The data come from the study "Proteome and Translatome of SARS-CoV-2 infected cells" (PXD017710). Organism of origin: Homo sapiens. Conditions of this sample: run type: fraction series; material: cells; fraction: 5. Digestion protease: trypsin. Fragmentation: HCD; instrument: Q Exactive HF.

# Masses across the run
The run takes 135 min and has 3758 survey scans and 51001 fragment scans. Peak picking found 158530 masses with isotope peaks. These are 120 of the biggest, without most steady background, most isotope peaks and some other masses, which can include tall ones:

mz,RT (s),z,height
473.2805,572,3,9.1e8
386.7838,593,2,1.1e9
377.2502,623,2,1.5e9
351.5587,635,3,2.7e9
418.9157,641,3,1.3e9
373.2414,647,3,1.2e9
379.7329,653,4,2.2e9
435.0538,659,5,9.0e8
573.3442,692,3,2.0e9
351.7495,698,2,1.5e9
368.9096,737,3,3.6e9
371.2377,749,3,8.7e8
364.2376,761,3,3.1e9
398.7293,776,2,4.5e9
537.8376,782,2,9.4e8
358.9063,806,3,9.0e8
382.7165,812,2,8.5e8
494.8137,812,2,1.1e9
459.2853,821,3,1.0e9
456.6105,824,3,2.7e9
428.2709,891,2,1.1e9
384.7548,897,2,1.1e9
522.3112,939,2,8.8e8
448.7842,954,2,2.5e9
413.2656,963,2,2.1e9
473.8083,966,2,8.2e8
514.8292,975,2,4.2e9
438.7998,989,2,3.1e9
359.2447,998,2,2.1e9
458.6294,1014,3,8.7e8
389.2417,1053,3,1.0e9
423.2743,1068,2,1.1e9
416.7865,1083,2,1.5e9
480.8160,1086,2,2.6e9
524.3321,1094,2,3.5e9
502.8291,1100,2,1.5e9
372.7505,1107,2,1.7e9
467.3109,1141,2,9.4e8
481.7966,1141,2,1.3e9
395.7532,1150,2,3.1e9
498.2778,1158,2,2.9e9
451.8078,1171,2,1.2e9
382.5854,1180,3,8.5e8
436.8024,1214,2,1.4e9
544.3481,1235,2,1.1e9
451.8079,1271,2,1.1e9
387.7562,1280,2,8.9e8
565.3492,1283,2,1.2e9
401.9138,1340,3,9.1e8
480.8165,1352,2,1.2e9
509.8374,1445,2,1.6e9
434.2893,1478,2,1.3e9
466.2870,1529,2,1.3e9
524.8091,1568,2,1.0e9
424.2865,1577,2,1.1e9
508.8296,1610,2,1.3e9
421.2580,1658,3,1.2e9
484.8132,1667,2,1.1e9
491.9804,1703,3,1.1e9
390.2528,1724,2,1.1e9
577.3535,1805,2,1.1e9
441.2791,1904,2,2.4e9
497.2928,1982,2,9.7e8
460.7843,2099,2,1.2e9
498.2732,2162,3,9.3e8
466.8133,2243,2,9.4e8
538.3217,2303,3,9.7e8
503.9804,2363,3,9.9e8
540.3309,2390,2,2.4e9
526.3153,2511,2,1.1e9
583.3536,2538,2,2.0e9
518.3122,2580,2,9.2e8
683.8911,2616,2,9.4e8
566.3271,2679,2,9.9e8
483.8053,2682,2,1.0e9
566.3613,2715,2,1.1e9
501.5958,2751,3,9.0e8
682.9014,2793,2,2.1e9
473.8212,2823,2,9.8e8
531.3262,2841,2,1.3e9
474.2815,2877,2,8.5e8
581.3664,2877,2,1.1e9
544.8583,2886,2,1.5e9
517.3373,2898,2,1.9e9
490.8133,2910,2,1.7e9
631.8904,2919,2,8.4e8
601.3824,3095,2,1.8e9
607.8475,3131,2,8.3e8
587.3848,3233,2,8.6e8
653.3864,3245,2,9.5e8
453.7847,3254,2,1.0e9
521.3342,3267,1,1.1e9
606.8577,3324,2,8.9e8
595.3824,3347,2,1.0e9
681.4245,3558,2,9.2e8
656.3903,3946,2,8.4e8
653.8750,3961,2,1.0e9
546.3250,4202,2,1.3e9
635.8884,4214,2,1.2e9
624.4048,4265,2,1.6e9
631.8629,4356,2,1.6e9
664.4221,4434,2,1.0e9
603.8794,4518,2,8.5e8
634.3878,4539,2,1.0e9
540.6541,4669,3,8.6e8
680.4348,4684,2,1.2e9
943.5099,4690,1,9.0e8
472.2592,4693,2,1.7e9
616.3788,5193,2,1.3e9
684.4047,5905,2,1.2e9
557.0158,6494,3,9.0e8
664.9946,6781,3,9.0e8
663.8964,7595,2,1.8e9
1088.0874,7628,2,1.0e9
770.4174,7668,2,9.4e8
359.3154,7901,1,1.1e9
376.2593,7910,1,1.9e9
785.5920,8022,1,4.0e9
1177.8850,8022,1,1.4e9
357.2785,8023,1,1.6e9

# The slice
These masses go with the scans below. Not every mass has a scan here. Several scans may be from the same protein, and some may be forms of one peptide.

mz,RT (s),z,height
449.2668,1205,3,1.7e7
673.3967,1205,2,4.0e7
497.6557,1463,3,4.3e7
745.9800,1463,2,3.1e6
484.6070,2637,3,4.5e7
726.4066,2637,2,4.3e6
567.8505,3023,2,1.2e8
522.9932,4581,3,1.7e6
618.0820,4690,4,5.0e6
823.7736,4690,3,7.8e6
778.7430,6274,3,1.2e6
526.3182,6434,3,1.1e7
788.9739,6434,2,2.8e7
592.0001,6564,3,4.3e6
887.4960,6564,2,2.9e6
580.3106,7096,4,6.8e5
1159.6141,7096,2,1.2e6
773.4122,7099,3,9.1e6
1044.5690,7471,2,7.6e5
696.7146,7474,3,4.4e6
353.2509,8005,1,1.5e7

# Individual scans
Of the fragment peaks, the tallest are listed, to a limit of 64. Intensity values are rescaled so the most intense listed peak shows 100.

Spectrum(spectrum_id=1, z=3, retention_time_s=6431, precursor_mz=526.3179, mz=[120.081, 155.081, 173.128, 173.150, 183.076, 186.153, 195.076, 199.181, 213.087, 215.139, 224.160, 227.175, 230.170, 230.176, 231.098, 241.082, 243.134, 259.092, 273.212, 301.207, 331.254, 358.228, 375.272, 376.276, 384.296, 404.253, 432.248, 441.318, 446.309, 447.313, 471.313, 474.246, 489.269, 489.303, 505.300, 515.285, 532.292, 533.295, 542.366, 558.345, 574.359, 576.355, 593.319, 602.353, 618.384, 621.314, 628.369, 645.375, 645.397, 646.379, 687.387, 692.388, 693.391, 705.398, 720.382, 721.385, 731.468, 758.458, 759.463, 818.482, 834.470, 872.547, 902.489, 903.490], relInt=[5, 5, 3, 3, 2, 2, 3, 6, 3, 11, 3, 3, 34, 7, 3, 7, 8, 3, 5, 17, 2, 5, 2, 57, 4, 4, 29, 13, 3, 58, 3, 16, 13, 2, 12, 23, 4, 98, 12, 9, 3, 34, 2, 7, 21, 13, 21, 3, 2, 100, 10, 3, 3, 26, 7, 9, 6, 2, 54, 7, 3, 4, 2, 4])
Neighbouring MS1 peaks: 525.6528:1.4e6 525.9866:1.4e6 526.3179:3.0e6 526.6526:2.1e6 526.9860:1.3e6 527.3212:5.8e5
Likeliest peptide: [TMT6plex]-AMTILLEEAK[TMT6plex] (confidence 0.99)
From: Double-stranded RNA-specific adenosine deaminase (ADAR, P55265)
Peak identities:
199.181 int. IL-CO
215.139 int. TI
224.160 y2++
227.175 int. IL
230.170 whole tag
231.098 int. EE-CO
241.082 int. EE-H2O
243.134 int. LE
259.092 int. EE
273.212 a1+
301.207 b1+
376.276 y1+
404.253 a2+
432.248 b2+
447.313 y2+
505.300 a3+
515.285 b3-H2O+
533.295 b3+
558.345 y3-H2O+
576.355 y3+
618.384 a4+
628.369 b4-H2O+
646.379 b4+
687.387 y4-H2O+
705.398 y4+
731.468 a5+
759.463 b5+
818.482 y5+
872.547 b6+

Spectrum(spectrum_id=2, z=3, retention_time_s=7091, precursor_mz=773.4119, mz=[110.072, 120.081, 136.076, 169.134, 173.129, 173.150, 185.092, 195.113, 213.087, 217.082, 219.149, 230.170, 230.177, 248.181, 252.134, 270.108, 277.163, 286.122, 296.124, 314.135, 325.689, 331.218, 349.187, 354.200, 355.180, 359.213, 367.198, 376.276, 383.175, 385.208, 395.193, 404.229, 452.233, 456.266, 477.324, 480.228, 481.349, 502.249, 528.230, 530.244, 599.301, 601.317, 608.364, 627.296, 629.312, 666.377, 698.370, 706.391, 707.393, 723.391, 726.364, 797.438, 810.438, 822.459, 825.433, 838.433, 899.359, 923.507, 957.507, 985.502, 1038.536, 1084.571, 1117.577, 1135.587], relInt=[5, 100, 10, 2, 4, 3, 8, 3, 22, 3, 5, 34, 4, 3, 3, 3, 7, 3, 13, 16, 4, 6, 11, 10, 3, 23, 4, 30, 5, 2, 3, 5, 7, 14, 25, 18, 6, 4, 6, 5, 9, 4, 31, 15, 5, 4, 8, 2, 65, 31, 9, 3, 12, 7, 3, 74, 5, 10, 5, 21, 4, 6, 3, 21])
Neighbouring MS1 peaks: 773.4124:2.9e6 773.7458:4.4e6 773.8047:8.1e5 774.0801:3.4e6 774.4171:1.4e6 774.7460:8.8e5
Likeliest peptide: [TMT6plex]-EPPPGMFVVPDTVDMTK[TMT6plex] (confidence 0.99)
From: Ubiquitin-conjugating enzyme E2 Z (UBE2Z, Q9H832)
Peak identities:
120.081 imm(F)
185.092 int. PD-CO
195.113 int. PP
213.087 int. PD
217.082 int. DT
230.170 whole tag
252.134 int. PPG
286.122 int. PGM
296.124 int. PDT-H2O
314.135 int. PDT
331.218 a1+
349.187 int. PPPG
359.213 b1+
376.276 y1+
383.175 int. PPGM
456.266 b2+
477.324 y2+
480.228 int. PPPGM
528.230 int. PDTVD
530.244 int. PPGMF
608.364 y3+
627.296 int. PPPGMF
629.312 int. PPGMFV
707.393 b5+
723.391 y4+
810.438 a6+
822.459 y5+
838.433 b6+
923.507 y6+
957.507 a7+
985.502 b7+
1038.536 y7+
1084.571 b8+
1117.577 y8-H2O+
1135.587 y8+

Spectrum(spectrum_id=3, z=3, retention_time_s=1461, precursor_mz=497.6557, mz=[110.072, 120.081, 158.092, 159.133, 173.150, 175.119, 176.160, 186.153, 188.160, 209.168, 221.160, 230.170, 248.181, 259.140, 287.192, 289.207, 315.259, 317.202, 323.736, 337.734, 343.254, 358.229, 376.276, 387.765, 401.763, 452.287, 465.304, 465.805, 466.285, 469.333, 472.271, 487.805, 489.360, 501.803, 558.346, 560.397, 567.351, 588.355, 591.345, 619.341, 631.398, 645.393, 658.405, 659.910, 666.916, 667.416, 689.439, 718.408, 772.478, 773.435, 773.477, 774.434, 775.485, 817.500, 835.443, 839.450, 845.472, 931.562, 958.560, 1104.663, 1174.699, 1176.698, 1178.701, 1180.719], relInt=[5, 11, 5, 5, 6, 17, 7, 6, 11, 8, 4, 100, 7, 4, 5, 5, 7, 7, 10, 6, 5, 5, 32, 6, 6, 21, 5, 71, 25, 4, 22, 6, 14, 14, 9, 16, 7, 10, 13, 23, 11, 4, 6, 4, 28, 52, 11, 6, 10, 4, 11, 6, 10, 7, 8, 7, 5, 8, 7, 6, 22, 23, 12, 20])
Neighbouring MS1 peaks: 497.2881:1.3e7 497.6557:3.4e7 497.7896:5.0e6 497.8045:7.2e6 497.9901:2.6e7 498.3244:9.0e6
Likeliest peptide: [TMT6plex]-SK[TMT6plex]QEALK[TMT6plex] (confidence 0.99)
From: F-actin-capping protein subunit beta (CAPZB, P47756) (or a close relative)
Peak identities:
230.170 whole tag
289.207 a1+
317.202 b1+
337.734 b2++
376.276 y1+
401.763 b3++
466.285 b4++
489.360 y2+
501.803 b5++
558.346 b6++
560.397 y3+
689.439 y4+
817.500 y5+
931.562 b4+

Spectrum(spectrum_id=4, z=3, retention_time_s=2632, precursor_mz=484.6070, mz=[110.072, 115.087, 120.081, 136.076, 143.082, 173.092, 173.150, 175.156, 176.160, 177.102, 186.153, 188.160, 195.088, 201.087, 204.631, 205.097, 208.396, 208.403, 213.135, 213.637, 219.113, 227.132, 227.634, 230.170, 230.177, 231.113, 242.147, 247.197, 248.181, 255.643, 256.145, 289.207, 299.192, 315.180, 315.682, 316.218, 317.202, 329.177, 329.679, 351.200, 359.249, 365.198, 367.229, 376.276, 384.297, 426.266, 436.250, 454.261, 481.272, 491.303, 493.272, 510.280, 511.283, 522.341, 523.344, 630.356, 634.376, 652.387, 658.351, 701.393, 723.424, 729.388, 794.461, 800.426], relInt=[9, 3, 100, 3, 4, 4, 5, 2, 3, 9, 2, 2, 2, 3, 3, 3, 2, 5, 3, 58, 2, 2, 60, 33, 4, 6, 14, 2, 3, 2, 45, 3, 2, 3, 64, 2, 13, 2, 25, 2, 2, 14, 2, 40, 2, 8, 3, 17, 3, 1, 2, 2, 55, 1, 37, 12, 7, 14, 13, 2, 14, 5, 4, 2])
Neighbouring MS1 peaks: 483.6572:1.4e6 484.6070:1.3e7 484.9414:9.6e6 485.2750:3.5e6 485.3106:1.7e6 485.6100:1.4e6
Likeliest peptide: [TMT6plex]-SHGFAAEFK[TMT6plex] (confidence 0.99)
From: Double-stranded RNA-specific adenosine deaminase (ADAR, P55265)
Peak identities:
110.072 imm(H)
115.087 int. AA-CO
120.081 imm(F)
143.082 int. AA
173.092 int. AE-CO
177.102 int. GF-CO
195.088 int. HG
201.087 int. AE
205.097 int. GF
219.113 int. FA
227.634 b2++
230.170 whole tag
256.145 b3++
289.207 a1+
317.202 b1+
329.679 b4++
359.249 y1-NH3+
365.198 b5++
376.276 y1+
426.266 a2+
436.250 b2-H2O+
454.261 b2+
493.272 b3-H2O+
511.283 b3+
523.344 y2+
630.356 a4+
634.376 y3-H2O+
652.387 y3+
658.351 b4+
701.393 a5+
723.424 y4+
729.388 b5+
794.461 y5+
800.426 b6+

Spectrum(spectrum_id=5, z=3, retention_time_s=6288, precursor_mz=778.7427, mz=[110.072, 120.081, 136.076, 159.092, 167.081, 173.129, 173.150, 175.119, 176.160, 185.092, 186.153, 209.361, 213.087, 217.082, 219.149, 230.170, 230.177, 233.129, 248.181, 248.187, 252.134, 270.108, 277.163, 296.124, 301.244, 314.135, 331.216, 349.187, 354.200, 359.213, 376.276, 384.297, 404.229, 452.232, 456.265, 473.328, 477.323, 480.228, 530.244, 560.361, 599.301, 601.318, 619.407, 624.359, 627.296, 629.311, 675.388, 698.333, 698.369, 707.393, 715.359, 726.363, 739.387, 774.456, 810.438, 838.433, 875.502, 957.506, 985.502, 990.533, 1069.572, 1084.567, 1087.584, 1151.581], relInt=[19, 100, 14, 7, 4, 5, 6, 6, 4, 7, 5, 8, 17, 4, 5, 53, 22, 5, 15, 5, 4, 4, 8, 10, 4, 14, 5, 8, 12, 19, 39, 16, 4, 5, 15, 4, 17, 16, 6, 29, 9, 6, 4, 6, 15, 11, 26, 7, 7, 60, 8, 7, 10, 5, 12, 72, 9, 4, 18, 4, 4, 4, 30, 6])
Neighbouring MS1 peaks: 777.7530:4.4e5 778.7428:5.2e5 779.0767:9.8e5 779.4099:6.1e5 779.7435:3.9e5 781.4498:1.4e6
Against scan 2, the neutral mass is about 15.99 Da heavier. The peaks in common include that scan's b1+, b2+, b5+, b6+, b7+, b8+, y1+ and y2+. Shifted by that mass: that scan's y3+ to 624.359, y4+ to 739.387, y8+ to 1151.581.
Likeliest peptide: [TMT6plex]-EPPPGMFVVPDTVDM[Oxidation]TK[TMT6plex] (confidence 0.99)
From: Ubiquitin-conjugating enzyme E2 Z (UBE2Z, Q9H832)
Peak identities:
120.081 imm(F)
185.092 int. PD-CO
213.087 int. PD
217.082 int. DT
230.170 whole tag
252.134 int. PPG
296.124 int. PDT-H2O
314.135 int. PDT
331.216 a1+
349.187 int. PPPG
359.213 b1+
376.276 y1+
456.265 b2+
477.323 y2+
480.228 int. PPPGM
530.244 int. PPGMF
560.361 y3-CH4SO+
624.359 y3+
627.296 int. PPPGMF
629.311 int. PPGMFV
675.388 y4-CH4SO+
707.393 b5+
739.387 y4+
774.456 y5-CH4SO+
810.438 a6+
838.433 b6+
875.502 y6-CH4SO+
957.506 a7+
985.502 b7+
990.533 y7-CH4SO+
1084.567 b8+
1087.584 y8-CH4SO+
1151.581 y8+

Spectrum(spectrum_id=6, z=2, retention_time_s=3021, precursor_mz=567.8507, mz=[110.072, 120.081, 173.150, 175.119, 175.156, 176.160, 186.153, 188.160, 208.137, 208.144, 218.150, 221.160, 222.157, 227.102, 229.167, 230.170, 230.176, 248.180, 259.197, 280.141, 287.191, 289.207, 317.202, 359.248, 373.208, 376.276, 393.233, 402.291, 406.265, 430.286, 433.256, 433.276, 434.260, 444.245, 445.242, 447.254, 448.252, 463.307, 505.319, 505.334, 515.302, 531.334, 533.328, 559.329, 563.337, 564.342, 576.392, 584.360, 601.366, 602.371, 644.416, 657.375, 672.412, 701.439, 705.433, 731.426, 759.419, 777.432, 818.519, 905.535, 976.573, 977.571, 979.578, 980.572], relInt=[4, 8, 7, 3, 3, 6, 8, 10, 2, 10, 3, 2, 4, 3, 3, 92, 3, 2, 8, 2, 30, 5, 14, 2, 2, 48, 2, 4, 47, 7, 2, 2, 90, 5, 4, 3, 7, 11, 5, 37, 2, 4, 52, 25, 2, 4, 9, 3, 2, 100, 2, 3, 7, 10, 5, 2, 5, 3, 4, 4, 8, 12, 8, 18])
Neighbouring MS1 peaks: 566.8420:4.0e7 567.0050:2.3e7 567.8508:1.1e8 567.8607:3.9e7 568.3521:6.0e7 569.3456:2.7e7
Likeliest peptide: no confident match

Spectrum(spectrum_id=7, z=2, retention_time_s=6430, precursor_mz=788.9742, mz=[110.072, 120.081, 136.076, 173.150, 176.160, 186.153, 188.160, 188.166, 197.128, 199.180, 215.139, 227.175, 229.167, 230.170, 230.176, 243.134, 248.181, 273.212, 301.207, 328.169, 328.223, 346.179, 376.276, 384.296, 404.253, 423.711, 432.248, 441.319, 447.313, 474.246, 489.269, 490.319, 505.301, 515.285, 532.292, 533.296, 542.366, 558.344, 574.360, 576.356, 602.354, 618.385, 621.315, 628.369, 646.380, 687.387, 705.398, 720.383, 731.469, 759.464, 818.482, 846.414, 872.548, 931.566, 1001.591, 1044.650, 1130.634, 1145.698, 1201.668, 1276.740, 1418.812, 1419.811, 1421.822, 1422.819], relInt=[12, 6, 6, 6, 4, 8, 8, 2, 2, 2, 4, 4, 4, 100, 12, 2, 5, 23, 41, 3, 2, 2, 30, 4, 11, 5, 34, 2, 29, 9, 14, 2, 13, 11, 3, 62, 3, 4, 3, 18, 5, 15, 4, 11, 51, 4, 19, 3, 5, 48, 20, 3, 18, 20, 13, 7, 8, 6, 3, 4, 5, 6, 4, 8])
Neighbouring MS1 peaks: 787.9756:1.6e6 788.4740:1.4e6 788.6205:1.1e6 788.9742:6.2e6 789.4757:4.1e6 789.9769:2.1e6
The same neutral mass as scan 1, in a different charge state and at about the same time. Shared peaks include scan 1's b4+, b5+, b6+, y1+, y2+, y3+, y4+ and y5+.
Likeliest peptide: [TMT6plex]-AMTILLEEAK[TMT6plex] (confidence 0.99)
From: Double-stranded RNA-specific adenosine deaminase (ADAR, P55265)
Peak identities:
197.128 int. TI-H2O
199.180 int. IL-CO
215.139 int. TI
227.175 int. IL
230.170 whole tag
243.134 int. LE
273.212 a1+
301.207 b1+
328.169 int. MTI-H2O
328.223 int. TIL
346.179 int. MTI
376.276 y1+
404.253 a2+
432.248 b2+
447.313 y2+
505.301 a3+
515.285 b3-H2O+
533.296 b3+
558.344 y3-H2O+
576.356 y3+
618.385 a4+
628.369 b4-H2O+
646.380 b4+
687.387 y4-H2O+
705.398 y4+
731.469 a5+
759.464 b5+
818.482 y5+
872.548 b6+
931.566 y6+
1001.591 b7+
1044.650 y7+
1130.634 b8+
1145.698 y8+
1201.668 b9+
1276.740 y9+

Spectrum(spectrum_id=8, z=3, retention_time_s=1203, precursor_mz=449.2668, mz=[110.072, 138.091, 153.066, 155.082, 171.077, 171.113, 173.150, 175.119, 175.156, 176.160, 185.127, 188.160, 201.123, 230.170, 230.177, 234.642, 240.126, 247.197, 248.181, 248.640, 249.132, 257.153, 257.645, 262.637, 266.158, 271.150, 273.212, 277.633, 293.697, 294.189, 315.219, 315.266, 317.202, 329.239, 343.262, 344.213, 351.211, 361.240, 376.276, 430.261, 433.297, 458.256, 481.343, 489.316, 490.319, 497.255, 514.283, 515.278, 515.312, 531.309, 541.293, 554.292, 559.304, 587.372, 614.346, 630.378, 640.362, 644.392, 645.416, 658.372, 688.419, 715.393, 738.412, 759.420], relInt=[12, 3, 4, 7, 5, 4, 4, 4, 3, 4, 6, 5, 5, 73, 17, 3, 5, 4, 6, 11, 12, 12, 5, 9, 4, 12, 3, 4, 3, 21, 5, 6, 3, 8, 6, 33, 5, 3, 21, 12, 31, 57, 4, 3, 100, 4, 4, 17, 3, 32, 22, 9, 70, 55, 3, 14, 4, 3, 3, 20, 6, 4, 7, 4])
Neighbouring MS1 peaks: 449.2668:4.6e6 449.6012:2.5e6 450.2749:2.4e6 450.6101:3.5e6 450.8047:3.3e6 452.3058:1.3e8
Likeliest peptide: [TMT6plex]-NNTVTPGGK[TMT6plex] (confidence 0.99)
From: Large ribosomal subunit protein eL33 (RPL35A, P18077)
Peak identities:
155.082 int. PG
201.123 int. TV
230.170 whole tag
294.189 y4++
344.213 b1+
376.276 y1+
430.261 a2+
433.297 y2+
458.256 b2+
490.319 y3+
531.309 a3+
541.293 b3-H2O+
559.304 b3+
587.372 y4+
630.378 a4+
640.362 b4-H2O+
658.372 b4+
688.419 y5+
759.420 b5+

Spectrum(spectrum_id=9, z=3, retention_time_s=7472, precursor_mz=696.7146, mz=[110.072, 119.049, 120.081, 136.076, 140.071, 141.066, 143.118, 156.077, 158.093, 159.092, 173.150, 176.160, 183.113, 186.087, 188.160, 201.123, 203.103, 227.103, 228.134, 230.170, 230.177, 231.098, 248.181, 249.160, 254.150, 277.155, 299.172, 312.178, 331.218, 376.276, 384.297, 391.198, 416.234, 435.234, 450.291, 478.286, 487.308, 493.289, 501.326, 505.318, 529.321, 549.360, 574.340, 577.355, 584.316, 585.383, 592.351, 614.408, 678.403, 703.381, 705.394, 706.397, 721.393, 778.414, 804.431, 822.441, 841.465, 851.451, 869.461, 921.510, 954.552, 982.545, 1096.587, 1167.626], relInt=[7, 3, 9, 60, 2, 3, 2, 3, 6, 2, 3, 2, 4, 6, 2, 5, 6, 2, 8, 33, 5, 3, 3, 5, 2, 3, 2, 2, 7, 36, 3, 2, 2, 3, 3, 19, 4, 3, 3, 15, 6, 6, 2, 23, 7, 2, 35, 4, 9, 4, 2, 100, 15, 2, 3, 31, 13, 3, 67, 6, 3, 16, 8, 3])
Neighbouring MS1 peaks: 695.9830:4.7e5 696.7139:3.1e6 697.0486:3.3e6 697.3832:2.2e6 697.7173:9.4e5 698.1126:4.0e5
Likeliest peptide: [TMT6plex]-TFVEYLNAVTESEK[TMT6plex] (confidence 0.99)
From: a variant or close relative of Agrin (AGRN, O00468)
Peak identities:
120.081 imm(F)
136.076 imm(Y)
158.093 int. NA-CO
183.113 int. VT-H2O
186.087 int. NA
201.123 int. VT
203.103 int. TE-CO
228.134 int. LN
230.170 whole tag
231.098 int. TE
249.160 int. YL-CO
277.155 int. YL
299.172 int. LNA
331.218 b1+
376.276 y1+
391.198 int. YLN
450.291 a2+
478.286 b2+
487.308 y2-H2O+
505.318 y2+
549.360 a3+
574.340 y3-H2O+
577.355 b3+
592.351 y3+
678.403 a4+
703.381 y4-H2O+
706.397 b4+
721.393 y4+
804.431 y5-H2O+
822.441 y5+
841.465 a5+
851.451 b5-H2O+
869.461 b5+
921.510 y6+
954.552 a6+
982.545 b6+
1096.587 b7+
1167.626 b8+

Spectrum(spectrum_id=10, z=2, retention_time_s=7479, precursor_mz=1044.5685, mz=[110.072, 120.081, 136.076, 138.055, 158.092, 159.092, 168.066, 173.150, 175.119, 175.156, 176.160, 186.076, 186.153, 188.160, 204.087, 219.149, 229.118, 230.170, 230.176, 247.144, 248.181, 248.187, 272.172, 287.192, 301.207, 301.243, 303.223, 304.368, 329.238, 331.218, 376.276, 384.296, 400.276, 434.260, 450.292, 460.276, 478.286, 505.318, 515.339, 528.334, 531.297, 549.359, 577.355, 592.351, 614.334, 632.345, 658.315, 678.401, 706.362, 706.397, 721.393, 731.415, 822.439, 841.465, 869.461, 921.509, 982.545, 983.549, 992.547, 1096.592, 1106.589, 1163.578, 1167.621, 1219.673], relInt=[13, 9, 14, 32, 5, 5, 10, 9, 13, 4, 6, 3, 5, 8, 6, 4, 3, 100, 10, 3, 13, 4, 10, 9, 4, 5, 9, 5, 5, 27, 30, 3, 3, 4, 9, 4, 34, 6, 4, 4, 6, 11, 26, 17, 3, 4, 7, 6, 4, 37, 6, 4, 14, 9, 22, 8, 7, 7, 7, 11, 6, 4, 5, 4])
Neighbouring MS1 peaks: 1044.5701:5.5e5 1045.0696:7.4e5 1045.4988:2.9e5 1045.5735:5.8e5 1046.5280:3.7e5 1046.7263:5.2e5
Same neutral mass as scan 9, at another charge and at about the same time. Recurring here: that scan's b7+, b8+, y1+, y2+, y3+, y4+, y5+ and y6+.
Likeliest peptide: [TMT6plex]-TFVEYLNAVTESEK[TMT6plex] (confidence 0.99)
From: a variant or close relative of Agrin (AGRN, O00468)
Peak identities:
120.081 imm(F)
136.076 imm(Y)
219.149 int. FV-CO
229.118 int. VE
230.170 whole tag
247.144 int. FV
303.223 a1+
331.218 b1+
376.276 y1+
450.292 a2+
460.276 b2-H2O+
478.286 b2+
505.318 y2+
549.359 a3+
577.355 b3+
592.351 y3+
678.401 a4+
706.397 b4+
721.393 y4+
822.439 y5+
841.465 a5+
869.461 b5+
921.509 y6+
982.545 b6+
983.549 b6+ 13C
992.547 y7+
1096.592 b7+
1106.589 y8+
1167.621 b8+
1219.673 y9+

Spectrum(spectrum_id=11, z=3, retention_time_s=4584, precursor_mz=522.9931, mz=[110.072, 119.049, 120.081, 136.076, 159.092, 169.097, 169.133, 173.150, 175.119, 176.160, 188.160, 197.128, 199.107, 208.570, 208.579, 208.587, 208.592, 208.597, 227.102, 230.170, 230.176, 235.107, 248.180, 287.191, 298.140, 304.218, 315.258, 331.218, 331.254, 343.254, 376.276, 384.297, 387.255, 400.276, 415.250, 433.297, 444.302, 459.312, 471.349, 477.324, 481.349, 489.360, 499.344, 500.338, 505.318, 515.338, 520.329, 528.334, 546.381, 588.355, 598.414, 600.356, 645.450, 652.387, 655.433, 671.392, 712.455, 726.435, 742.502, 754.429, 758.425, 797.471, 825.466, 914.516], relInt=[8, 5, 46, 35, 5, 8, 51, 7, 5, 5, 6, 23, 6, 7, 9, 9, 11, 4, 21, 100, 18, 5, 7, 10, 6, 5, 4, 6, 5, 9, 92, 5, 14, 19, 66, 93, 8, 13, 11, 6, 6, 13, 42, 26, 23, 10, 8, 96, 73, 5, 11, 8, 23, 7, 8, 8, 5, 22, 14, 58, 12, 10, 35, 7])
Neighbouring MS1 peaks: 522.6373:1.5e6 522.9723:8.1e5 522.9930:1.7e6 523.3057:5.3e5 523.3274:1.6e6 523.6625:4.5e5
Likeliest peptide: [TMT6plex]-GQLPEAPVIGK[TMT6plex] (confidence 0.99)
From: Double-stranded RNA-specific adenosine deaminase (ADAR, P55265)
Peak identities:
169.097 int. AP
169.133 int. PV-CO
197.128 int. PV
199.107 int. PE-CO
227.102 int. PE
230.170 whole tag
287.191 b1+
298.140 int. PEA
376.276 y1+
387.255 a2+
415.250 b2+
433.297 y2+
500.338 a3+
528.334 b3+
546.381 y3+
645.450 y4+
726.435 a5+
742.502 y5+
754.429 b5+
797.471 a6+
825.466 b6+
Probably co-isolated: [TMT6plex]-IGVVGGSDFEK[TMT6plex] (3+, m/z 522.64): b2+ 400.276, b3+ 499.344, y2+ 505.318, b4+ 598.414, y3+ 652.387, b5+ 655.433, b6+ 712.455, b8+ 914.516

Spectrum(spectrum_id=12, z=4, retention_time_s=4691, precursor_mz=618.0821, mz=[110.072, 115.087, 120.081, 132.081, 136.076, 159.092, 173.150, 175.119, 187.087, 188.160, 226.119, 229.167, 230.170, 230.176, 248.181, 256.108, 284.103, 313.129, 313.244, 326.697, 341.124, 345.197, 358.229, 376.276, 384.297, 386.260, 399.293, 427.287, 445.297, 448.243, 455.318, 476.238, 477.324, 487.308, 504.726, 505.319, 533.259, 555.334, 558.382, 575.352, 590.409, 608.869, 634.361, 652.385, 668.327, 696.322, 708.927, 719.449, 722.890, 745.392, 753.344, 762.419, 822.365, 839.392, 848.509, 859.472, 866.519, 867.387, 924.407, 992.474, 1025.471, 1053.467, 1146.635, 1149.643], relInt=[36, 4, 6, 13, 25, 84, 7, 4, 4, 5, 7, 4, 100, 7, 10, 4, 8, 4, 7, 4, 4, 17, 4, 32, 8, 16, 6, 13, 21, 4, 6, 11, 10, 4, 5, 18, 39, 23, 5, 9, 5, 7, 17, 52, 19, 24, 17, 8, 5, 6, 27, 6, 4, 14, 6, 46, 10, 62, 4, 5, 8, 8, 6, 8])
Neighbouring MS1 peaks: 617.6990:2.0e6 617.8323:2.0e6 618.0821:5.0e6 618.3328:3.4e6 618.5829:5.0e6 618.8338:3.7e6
Likeliest peptide: [TMT6plex]-DMGYGNWISK[TMT6plex]PQEEK[TMT6plex] (confidence 0.99)
From: Double-stranded RNA-specific adenosine deaminase (ADAR, P55265)
Peak identities:
136.076 imm(Y)
159.092 imm(W)
226.119 int. PQ
230.170 whole tag
345.197 b1+
376.276 y1+
427.287 int. SK[TMT6plex]-H2O
445.297 int. SK[TMT6plex]
448.243 a2+
455.318 int. K[TMT6plex]P
476.238 b2+
487.308 y2-H2O+
505.319 y2+
533.259 b3+
558.382 int. ISK[TMT6plex]
608.869 y6++
634.361 y3+
652.385 y7++
668.327 a4+
696.322 b4+
708.927 y8++
745.392 y4-NH3+
753.344 b5+
762.419 y4+
839.392 a6+
859.472 y5+
867.387 b6+
1025.471 a7+
1053.467 b7+

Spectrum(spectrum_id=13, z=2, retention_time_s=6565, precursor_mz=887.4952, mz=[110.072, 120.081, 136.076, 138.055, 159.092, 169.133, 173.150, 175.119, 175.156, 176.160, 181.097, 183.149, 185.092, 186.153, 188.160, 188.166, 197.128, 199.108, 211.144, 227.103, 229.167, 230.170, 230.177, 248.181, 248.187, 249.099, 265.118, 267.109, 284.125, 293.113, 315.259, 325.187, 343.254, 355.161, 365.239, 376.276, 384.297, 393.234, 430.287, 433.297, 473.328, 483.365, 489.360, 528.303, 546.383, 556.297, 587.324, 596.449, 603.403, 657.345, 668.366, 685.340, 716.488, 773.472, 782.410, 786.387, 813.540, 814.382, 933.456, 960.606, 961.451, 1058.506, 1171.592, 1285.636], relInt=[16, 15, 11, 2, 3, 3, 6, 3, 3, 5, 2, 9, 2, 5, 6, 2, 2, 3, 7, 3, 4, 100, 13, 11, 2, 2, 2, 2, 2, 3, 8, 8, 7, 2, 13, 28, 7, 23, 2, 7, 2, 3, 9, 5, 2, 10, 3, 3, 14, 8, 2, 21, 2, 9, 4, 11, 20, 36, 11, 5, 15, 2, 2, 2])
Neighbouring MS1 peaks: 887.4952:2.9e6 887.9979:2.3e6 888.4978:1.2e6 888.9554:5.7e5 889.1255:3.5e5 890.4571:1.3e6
Likeliest peptide: [TMT6plex]-YYEEFPINLK[TMT6plex] (confidence 0.99)
From: N-acetylgalactosamine-6-sulfatase (GALNS, P34059)
Peak identities:
120.081 imm(F)
136.076 imm(Y)
183.149 int. PI-CO
211.144 int. PI
230.170 whole tag
265.118 int. YE-CO
293.113 int. YE
325.187 int. PIN
365.239 a1+
376.276 y1+
393.234 b1+
489.360 y2+
528.303 a2+
556.297 b2+
603.403 y3+
657.345 a3+
685.340 b3+
716.488 y4+
786.387 a4+
813.540 y5+
814.382 b4+
933.456 a5+
960.606 y6+
961.451 b5+
1058.506 b6+
1171.592 b7+
1285.636 b8+

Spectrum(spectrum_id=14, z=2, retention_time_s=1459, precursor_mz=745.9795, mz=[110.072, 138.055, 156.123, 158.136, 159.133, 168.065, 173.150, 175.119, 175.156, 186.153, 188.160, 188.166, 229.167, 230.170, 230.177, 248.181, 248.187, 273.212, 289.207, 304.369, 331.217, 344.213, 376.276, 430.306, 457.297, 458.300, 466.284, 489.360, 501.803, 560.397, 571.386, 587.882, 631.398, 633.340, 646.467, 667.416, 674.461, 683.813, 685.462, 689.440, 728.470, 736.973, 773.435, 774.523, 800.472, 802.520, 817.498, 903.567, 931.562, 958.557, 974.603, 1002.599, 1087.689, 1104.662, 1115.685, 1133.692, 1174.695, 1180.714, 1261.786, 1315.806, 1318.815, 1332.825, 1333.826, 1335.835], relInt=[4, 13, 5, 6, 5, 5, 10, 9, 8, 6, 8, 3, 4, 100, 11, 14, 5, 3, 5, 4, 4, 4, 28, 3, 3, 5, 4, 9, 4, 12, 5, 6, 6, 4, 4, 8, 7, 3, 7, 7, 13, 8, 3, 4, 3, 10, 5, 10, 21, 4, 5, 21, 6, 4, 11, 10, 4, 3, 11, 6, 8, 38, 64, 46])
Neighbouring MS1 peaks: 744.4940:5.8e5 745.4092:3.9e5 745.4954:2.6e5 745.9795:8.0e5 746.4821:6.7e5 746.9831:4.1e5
Same neutral mass as scan 3, at another charge and at about the same time. Shared peaks include scan 3's b4+, b4++, b5++, y1+, y2+, y3+, y4+ and y5+.
Likeliest peptide: [TMT6plex]-SK[TMT6plex]QEALK[TMT6plex] (confidence 0.99)
From: F-actin-capping protein subunit beta (CAPZB, P47756) (or a close relative)
Peak identities:
230.170 whole tag
289.207 a1+
376.276 y1+
466.284 b4++
489.360 y2+
501.803 b5++
560.397 y3+
587.882 y6++
646.467 a2+
674.461 b2+
689.440 y4+
736.973 precursor-H2O++
774.523 a3+
800.472 y5-NH3+
802.520 b3+
817.498 y5+
903.567 a4+
931.562 b4+
974.603 a5+
1002.599 b5+
1087.689 a6+
1115.685 b6+

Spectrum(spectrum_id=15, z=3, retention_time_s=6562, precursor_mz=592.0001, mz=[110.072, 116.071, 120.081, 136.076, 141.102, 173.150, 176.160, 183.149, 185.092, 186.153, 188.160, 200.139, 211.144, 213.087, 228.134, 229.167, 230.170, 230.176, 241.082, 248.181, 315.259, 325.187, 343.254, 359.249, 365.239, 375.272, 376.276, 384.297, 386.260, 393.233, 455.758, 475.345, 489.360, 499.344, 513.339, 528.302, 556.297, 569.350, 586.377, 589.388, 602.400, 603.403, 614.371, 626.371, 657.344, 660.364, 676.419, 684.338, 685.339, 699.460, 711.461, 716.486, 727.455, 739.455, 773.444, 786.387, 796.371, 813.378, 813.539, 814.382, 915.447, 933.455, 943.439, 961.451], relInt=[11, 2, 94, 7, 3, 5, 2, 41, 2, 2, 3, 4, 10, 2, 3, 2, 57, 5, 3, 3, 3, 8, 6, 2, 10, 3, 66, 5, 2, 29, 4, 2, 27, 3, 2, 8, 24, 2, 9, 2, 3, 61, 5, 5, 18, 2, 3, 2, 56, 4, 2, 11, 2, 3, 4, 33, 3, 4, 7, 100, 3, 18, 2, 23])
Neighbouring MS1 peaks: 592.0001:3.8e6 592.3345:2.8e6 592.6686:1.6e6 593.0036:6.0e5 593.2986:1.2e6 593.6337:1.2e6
The same neutral mass as scan 13, at another charge and at about the same time. Shared peaks include that scan's b3+, b4+, b5+, y1+, y2+, y3+, y4+ and y5+.
Likeliest peptide: [TMT6plex]-YYEEFPINLK[TMT6plex] (confidence 0.99)
From: N-acetylgalactosamine-6-sulfatase (GALNS, P34059)
Peak identities:
120.081 imm(F)
136.076 imm(Y)
183.149 int. PI-CO
200.139 int. IN-CO
211.144 int. PI
228.134 int. IN
230.170 whole tag
325.187 int. PIN
359.249 y1-NH3+
365.239 a1+
376.276 y1+
393.233 b1+
489.360 y2+
528.302 a2+
556.297 b2+
586.377 y3-NH3+
603.403 y3+
657.344 a3+
685.339 b3+
699.460 y4-NH3+
716.486 y4+
786.387 a4+
796.371 b4-H2O+
813.539 y5+
814.382 b4+
933.455 a5+
943.439 b5-H2O+
961.451 b5+

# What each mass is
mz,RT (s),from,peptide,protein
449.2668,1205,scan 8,[TMT6plex]-NNTVTPGGK[TMT6plex],RPL35A
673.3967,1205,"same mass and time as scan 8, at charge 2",[TMT6plex]-NNTVTPGGK[TMT6plex],RPL35A
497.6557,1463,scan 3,[TMT6plex]-SK[TMT6plex]QEALK[TMT6plex],CAPZB (or a close relative)
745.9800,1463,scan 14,[TMT6plex]-SK[TMT6plex]QEALK[TMT6plex],CAPZB (or a close relative)
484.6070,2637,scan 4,[TMT6plex]-SHGFAAEFK[TMT6plex],ADAR
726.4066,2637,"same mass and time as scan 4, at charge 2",[TMT6plex]-SHGFAAEFK[TMT6plex],ADAR
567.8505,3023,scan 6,no label,-
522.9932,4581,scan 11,[TMT6plex]-GQLPEAPVIGK[TMT6plex],ADAR
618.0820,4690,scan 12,[TMT6plex]-DMGYGNWISK[TMT6plex]PQEEK[TMT6plex],ADAR
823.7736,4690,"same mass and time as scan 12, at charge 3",[TMT6plex]-DMGYGNWISK[TMT6plex]PQEEK[TMT6plex],ADAR
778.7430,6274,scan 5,[TMT6plex]-EPPPGMFVVPDTVDM[Oxidation]TK[TMT6plex],UBE2Z
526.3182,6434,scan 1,[TMT6plex]-AMTILLEEAK[TMT6plex],ADAR
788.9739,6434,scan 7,[TMT6plex]-AMTILLEEAK[TMT6plex],ADAR
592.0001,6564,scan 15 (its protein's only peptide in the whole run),[TMT6plex]-YYEEFPINLK[TMT6plex],GALNS (rests on one peptide)
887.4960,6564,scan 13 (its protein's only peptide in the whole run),[TMT6plex]-YYEEFPINLK[TMT6plex],GALNS (rests on one peptide)
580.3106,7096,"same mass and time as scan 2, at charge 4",[TMT6plex]-EPPPGMFVVPDTVDMTK[TMT6plex],UBE2Z
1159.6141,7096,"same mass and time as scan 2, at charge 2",[TMT6plex]-EPPPGMFVVPDTVDMTK[TMT6plex],UBE2Z
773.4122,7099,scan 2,[TMT6plex]-EPPPGMFVVPDTVDMTK[TMT6plex],UBE2Z
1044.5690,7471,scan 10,[TMT6plex]-TFVEYLNAVTESEK[TMT6plex],a variant or close relative of AGRN
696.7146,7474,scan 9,[TMT6plex]-TFVEYLNAVTESEK[TMT6plex],a variant or close relative of AGRN
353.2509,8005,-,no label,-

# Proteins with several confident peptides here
- Scans 1, 4, 7, 11 and 12: 4 peptides of Double-stranded RNA-specific adenosine deaminase (ADAR, P55265). These scans cover residues 49-59, 565-574, 737-745 and 1205-1219 of its 1226 residues.